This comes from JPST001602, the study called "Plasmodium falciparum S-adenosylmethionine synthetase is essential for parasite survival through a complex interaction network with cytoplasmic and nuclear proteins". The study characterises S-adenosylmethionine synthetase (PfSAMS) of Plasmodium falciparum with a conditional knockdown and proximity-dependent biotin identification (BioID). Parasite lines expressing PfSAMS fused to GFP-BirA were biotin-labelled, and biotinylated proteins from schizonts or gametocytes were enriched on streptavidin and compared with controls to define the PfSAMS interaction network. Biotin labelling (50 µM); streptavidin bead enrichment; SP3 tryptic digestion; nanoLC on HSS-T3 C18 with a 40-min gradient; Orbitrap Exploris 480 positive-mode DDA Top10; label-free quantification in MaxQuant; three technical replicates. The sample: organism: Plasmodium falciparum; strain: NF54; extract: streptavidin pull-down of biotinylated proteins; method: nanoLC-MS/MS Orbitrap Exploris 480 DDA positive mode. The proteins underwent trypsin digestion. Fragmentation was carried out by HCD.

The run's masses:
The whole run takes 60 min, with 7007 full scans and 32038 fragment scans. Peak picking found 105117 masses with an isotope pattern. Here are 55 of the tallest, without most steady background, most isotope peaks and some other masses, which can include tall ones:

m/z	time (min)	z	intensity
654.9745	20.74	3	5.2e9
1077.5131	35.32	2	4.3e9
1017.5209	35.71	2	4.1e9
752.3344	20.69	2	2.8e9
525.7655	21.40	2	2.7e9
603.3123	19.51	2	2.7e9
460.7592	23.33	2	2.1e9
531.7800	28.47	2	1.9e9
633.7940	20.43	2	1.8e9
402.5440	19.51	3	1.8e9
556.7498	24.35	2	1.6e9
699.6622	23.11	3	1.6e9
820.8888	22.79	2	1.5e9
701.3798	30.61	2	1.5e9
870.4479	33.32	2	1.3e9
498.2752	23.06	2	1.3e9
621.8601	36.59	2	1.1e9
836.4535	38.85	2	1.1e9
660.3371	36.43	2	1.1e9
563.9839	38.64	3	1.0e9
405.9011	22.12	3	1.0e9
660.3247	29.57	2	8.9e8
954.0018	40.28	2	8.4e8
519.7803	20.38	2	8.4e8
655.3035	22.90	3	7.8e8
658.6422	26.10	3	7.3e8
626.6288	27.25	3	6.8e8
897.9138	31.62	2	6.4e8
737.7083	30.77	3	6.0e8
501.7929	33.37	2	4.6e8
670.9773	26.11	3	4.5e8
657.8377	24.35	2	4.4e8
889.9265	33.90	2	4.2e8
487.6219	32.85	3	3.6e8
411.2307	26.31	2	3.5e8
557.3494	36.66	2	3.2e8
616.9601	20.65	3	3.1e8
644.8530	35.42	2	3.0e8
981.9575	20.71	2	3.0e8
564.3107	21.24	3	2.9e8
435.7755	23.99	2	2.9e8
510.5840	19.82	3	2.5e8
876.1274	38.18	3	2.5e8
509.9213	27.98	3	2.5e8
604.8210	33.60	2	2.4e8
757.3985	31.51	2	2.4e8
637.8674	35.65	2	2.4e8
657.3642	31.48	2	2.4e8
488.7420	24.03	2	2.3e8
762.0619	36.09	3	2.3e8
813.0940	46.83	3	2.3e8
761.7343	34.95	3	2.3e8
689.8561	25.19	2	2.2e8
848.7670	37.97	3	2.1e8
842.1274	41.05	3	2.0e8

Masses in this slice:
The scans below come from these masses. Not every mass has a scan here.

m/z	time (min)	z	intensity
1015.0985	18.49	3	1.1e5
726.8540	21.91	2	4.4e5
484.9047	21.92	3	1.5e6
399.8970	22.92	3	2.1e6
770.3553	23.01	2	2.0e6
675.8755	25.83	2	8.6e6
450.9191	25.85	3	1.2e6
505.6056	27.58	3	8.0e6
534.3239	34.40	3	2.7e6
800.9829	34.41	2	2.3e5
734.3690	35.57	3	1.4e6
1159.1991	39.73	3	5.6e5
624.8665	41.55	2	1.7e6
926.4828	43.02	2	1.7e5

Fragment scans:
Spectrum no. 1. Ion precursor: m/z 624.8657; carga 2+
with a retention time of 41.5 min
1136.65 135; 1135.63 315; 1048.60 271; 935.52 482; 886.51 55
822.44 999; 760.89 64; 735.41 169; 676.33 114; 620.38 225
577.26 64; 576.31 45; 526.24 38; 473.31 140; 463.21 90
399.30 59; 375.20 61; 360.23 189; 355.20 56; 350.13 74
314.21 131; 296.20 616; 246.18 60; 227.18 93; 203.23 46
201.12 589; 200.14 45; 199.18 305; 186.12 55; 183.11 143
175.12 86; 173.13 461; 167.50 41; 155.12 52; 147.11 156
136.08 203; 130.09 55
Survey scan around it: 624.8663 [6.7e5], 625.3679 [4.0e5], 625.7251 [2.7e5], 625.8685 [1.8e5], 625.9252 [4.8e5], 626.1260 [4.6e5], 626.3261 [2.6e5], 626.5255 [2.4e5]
Candidate: ISLISDFLNVK
How sure: 99%
Peak assignments:
130.09 y1-NH3
147.11 y1
173.13 a2
183.11 b2-H2O
199.18 LI-CO internal
201.12 b2
227.18 LI internal
246.18 y2
296.20 b3-H2O
314.21 b3
350.13 SDF internal
360.23 y3
375.20 FLN internal
473.31 y4
620.38 y5
735.41 y6
822.44 y7
935.52 y8
1048.60 y9
1135.63 y10

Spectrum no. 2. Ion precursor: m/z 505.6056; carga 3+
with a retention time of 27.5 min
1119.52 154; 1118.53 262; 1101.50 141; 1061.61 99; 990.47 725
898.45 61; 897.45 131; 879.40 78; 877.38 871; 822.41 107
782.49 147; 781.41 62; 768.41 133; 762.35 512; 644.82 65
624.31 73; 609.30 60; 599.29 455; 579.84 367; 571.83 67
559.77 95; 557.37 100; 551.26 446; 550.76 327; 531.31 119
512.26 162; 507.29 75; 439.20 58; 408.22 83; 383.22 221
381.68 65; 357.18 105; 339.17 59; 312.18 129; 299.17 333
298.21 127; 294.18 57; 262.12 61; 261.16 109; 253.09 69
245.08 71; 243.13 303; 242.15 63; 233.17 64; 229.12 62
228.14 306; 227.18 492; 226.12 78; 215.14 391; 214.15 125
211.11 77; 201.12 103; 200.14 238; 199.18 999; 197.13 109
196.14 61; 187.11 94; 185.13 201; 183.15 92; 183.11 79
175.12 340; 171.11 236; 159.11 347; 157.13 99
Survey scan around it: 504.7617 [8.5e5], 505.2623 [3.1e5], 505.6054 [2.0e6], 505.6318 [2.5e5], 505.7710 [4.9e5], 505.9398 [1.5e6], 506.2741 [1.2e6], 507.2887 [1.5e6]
Candidate: ILAVQLDYSEAHR
How sure: 99%
Peak assignments:
157.13 LA-CO internal
171.11 AV internal
175.12 y1
185.13 LA internal
199.18 a2
200.14 VQ-CO internal
201.12 LD-CO internal
214.15 QL-CO internal
227.18 b2
228.14 VQ internal
229.12 LD internal
242.15 QL internal
298.21 b3
299.17 AVQ internal
312.18 y2
381.68 y6^2
383.22 y3
439.20 y7^2
512.26 y4
550.76 y9-H2O^2
551.26 y9-NH3^2
559.77 y9^2
599.29 y5
609.30 y10^2
644.82 y11^2
762.35 y6
877.38 y7
990.47 y8
1101.50 y9-NH3
1118.53 y9
Likely also present: IENFVFNK, 2+, precursor 505.77. Ions: b2 243.13, y2 261.16, b3 357.18, y3 408.22, y4 507.29, y6 768.41, y7 897.45

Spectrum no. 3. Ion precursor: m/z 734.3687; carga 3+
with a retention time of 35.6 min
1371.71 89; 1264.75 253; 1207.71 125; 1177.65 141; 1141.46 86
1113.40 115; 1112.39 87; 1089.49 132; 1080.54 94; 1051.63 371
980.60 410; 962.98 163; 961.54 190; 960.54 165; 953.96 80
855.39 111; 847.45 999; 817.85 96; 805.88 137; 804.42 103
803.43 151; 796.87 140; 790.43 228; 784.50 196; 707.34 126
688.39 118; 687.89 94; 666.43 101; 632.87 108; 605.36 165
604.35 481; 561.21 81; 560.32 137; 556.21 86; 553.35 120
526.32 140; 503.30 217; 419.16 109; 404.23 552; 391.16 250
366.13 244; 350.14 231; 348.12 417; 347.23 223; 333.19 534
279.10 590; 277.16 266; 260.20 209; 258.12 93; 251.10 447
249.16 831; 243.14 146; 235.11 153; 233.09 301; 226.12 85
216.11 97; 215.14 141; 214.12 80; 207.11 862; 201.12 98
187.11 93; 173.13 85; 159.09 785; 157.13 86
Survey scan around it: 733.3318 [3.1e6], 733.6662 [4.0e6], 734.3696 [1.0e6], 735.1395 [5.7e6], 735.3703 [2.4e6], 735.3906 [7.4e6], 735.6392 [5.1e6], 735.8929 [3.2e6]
Candidate: YLFNEYGHTEYPNLISLK
How sure: 90%
Peak assignments:
249.16 a2
260.20 y2
277.16 b2
347.23 y3
784.50 y7
953.96 y16-H2O^2
962.98 y16^2
1177.65 y10
Likely also present: SFDVNKPGEDIETLQGGVAGGSILHGVLK, 4+, precursor 735.14. Ions: b2 235.11, b3 350.14, y5 553.35, y6 666.43, y11 1051.63, b10 1089.49, y14 1264.75

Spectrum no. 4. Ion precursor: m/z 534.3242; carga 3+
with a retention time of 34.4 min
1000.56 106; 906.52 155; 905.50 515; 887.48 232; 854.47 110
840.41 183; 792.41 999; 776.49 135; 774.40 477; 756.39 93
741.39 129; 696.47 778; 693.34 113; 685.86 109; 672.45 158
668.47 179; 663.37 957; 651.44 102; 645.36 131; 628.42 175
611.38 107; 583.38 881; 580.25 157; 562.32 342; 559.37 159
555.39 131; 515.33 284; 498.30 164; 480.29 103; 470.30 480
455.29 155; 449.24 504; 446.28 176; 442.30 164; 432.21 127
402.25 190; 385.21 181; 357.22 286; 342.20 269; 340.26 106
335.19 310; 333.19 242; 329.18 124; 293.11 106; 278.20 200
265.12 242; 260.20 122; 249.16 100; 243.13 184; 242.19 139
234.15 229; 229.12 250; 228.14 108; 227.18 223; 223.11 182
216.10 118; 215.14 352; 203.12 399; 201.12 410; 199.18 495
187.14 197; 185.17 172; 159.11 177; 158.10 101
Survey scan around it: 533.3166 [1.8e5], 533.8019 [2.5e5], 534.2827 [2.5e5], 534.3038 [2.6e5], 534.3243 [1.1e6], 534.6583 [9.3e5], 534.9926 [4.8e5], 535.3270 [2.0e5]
Candidate: LKDIILLETLNTSK
How sure: 99%
Peak assignments:
187.14 TL-CO internal
199.18 II-CO internal
201.12 DI-CO internal
215.14 TL internal
216.10 NT internal
227.18 II internal
228.14 LN internal
229.12 DI internal
234.15 y2
242.19 b2
243.13 LE internal
329.18 TLN internal
335.19 y3
340.26 IIL internal
342.20 DII internal
357.22 b3
432.21 y4-NH3
442.30 a4
449.24 y4
455.29 DIIL internal
470.30 b4
555.39 a5
562.32 y5
583.38 b5
645.36 y6-H2O
663.37 y6
668.47 a6
696.47 b6
774.40 y7-H2O
792.41 y7
887.48 y8-H2O
905.50 y8
1000.56 y9-H2O

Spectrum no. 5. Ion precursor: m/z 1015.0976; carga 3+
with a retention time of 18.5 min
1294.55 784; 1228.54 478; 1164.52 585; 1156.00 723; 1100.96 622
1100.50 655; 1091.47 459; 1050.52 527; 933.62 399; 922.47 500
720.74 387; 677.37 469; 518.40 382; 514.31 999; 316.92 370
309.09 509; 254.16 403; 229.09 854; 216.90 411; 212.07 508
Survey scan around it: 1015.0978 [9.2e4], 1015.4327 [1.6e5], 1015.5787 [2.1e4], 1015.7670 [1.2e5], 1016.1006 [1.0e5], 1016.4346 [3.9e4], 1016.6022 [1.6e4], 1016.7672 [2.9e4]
Candidate: NNNNMEQGNQEYENENAQMNYPNKR
How sure: 90%
Peak assignments:
212.07 b2-NH3
229.09 b2
514.31 y4
677.37 y5
922.47 y7
1050.52 y8
1091.47 y18-NH3^2
1228.54 y20^2

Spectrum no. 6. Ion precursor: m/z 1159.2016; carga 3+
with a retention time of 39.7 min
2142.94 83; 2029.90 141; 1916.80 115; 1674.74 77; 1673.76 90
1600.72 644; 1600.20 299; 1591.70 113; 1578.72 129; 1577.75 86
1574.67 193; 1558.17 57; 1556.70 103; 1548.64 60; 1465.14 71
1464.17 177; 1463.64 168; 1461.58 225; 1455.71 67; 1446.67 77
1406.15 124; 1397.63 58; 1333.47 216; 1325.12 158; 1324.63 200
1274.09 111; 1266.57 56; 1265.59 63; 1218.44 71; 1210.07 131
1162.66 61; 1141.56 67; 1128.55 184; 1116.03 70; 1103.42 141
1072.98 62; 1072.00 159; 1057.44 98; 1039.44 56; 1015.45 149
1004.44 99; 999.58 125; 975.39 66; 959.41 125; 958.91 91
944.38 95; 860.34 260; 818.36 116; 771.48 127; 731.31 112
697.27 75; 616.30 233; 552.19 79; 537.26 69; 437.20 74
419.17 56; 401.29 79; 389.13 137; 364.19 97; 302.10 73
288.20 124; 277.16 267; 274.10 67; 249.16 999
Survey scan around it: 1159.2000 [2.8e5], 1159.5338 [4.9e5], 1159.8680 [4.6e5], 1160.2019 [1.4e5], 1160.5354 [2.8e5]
Candidate: YISGEDYTQYLLLNEVLKDDQDYC[Carbamidomethyl]TC[Carbamidomethyl]TR
How sure: 99%
Peak assignments:
249.16 a2
274.10 SGE internal
277.16 b2
302.10 GED internal
364.19 b3
389.13 SGED internal
419.17 y3-NH3
697.27 y5
860.34 y6
958.91 y15^2
959.41 y15^2 13C
1015.45 y16^2
1039.44 b9-H2O
1057.44 b9
1072.00 y17^2
1103.42 y8
1128.55 y18^2
1210.07 y19^2
1218.44 y9
1265.59 y20-NH3^2
1274.09 y20^2
1324.63 y21^2
1333.47 y10
1397.63 y22-NH3^2
1406.15 y22^2
1446.67 b12
1461.58 y11
1463.64 y23^2
1556.70 y25^2
1574.67 y12
1591.70 b26-H2O^2
1600.20 y26^2
1600.72 b26^2
1673.76 y13
1916.80 y15
2029.90 y16
2142.94 y17

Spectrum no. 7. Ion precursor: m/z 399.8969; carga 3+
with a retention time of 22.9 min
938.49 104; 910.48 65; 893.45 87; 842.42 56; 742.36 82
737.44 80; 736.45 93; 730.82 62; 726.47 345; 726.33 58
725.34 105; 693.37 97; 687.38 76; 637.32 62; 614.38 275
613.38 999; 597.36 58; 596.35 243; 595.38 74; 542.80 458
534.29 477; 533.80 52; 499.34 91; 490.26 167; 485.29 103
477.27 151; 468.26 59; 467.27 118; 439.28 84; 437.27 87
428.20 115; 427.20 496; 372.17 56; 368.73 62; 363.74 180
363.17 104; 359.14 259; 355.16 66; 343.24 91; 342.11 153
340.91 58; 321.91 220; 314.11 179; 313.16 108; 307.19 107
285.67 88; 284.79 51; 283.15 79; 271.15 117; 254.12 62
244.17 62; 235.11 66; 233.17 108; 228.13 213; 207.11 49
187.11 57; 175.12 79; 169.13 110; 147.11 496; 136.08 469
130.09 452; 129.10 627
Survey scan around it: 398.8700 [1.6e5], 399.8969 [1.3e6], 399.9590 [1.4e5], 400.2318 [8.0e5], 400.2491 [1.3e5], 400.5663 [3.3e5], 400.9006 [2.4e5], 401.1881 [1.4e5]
Candidate: no reliable match

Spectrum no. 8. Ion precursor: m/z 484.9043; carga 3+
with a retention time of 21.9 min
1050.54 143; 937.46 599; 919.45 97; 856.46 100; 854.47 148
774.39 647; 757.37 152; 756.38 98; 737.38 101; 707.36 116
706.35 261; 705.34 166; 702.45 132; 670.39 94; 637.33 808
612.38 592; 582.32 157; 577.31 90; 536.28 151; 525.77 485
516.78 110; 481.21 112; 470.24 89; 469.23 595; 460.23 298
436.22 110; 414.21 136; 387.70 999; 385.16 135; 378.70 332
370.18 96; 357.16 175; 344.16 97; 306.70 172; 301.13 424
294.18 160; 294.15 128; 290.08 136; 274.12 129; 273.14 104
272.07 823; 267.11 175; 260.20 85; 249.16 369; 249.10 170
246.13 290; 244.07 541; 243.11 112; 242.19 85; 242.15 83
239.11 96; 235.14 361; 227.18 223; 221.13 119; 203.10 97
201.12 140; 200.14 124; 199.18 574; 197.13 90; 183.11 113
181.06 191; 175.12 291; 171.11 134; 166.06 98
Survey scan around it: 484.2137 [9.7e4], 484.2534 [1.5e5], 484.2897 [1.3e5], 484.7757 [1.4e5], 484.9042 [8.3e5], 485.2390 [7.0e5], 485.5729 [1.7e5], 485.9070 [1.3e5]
Candidate: EC[Carbamidomethyl]IIYHTNQFK
How sure: 99%
Peak assignments:
199.18 II-CO internal
227.18 II internal
239.11 HT internal
243.11 NQ internal
246.13 C[Carbamidomethyl]I-CO internal
272.07 b2-H2O
273.14 YH-CO internal
274.12 C[Carbamidomethyl]I internal
290.08 b2
294.18 y2
301.13 YH internal
378.70 y6-H2O^2
385.16 b3-H2O
387.70 y6^2
414.21 IYH internal
460.23 y7-H2O^2
469.23 y7^2
525.77 y8^2
536.28 y4
582.32 y9^2
637.33 y5
756.38 y6-H2O
757.37 y6-NH3
774.39 y6
919.45 y7-H2O
937.46 y7
1050.54 y8

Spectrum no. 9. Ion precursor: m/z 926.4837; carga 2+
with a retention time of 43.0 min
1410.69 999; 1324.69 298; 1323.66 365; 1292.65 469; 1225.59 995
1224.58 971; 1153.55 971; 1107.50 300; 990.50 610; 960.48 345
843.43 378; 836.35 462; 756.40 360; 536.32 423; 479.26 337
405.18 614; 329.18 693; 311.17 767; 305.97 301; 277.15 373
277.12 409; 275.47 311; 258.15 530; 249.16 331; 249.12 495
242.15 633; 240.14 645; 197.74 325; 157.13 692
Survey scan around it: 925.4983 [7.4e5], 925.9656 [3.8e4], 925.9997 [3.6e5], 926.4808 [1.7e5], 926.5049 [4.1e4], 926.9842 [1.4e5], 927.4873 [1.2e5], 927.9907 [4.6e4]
Candidate: AIGSLSVAYFSGYFLEK
How sure: 99%
Peak assignments:
157.13 a2
242.15 b3
258.15 y2-H2O
311.17 b4-H2O
329.18 b4
756.40 y6
843.43 y7
990.50 y8
1153.55 y9
1224.58 y10
1225.59 y10 13C
1323.66 y11
1410.69 y12

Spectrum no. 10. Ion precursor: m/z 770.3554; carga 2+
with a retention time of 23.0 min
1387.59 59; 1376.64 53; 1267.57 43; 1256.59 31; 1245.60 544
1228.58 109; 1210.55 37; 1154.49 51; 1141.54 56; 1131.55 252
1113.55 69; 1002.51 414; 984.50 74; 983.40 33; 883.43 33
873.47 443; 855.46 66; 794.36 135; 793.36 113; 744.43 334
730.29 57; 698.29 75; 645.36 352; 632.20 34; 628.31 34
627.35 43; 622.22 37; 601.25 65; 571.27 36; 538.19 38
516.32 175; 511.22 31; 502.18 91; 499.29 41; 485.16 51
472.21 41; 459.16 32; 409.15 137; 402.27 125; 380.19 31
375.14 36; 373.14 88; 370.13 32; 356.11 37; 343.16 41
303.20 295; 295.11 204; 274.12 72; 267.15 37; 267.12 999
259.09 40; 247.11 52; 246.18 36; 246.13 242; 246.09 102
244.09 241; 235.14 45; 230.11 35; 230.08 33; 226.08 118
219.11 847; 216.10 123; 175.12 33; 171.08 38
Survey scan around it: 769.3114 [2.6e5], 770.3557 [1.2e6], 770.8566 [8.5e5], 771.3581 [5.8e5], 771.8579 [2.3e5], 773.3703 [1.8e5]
Candidate: YMNEEEVENVGVK
How sure: 99%
Peak assignments:
216.10 NE-CO internal
226.08 NE-H2O internal
244.09 NE internal
246.09 MN internal
246.18 y2
259.09 EE internal
267.12 a2
295.11 b2
303.20 y3
343.16 VEN internal
373.14 NEE internal
402.27 y4
409.15 b3
472.21 EVEN internal
499.29 y5-NH3
502.18 NEEE internal
516.32 y5
538.19 b4
627.35 y6-H2O
645.36 y6
744.43 y7
855.46 y8-H2O
873.47 y8
984.50 y9-H2O
1002.51 y9
1113.55 y10-H2O
1131.55 y10
1228.58 y11-NH3
1245.60 y11
1376.64 y12

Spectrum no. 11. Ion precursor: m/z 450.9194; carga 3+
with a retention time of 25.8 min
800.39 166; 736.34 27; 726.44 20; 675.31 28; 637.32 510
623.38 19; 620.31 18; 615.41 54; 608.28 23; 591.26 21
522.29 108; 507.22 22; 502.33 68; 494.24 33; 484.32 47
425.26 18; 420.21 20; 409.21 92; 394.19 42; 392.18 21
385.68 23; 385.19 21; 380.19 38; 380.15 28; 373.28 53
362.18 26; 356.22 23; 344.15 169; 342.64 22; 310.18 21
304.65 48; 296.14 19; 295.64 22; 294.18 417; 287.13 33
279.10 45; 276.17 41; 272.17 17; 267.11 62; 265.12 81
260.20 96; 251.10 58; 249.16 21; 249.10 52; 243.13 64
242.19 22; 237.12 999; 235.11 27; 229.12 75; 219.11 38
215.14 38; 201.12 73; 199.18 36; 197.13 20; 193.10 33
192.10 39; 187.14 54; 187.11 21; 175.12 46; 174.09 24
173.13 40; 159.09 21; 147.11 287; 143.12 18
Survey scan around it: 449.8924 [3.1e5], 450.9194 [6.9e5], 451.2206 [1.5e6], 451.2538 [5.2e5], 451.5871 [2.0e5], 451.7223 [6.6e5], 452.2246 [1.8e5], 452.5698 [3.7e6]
Candidate: EHLNNQLEILK
How sure: 99%
Peak assignments:
147.11 y1
187.14 y3^2
242.19 y2-H2O
249.10 b2-H2O
260.20 y2
267.11 b2
295.64 b5-H2O^2
304.65 b5^2
356.22 LEI internal
362.18 b3-H2O
373.28 y3
380.19 b3
484.32 y4-H2O
494.24 b4
502.33 y4
591.26 b5-NH3
608.28 b5
615.41 y5
726.44 y6-NH3
736.34 b6
Likely also present: TYDLDFK, 2+, precursor 451.22. Ions: b2 265.12, y2 294.18, b3 380.15, y3 409.21, y4 522.29, y5 637.32, y6 800.39

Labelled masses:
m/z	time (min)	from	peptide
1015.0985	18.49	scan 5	NNNNMEQGNQEYENENAQMNYPNKR
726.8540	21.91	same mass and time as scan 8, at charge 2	EC[Carbamidomethyl]IIYHTNQFK
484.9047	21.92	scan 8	EC[Carbamidomethyl]IIYHTNQFK
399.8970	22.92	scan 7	no label
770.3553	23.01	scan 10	YMNEEEVENVGVK
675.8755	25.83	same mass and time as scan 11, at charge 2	EHLNNQLEILK
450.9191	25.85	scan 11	EHLNNQLEILK
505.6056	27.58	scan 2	ILAVQLDYSEAHR
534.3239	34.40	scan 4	LKDIILLETLNTSK
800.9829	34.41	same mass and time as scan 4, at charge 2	LKDIILLETLNTSK
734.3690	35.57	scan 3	YLFNEYGHTEYPNLISLK
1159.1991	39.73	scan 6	YISGEDYTQYLLLNEVLKDDQDYC[Carbamidomethyl]TC[Carbamidomethyl]TR
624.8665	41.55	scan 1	ISLISDFLNVK
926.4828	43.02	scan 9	AIGSLSVAYFSGYFLEK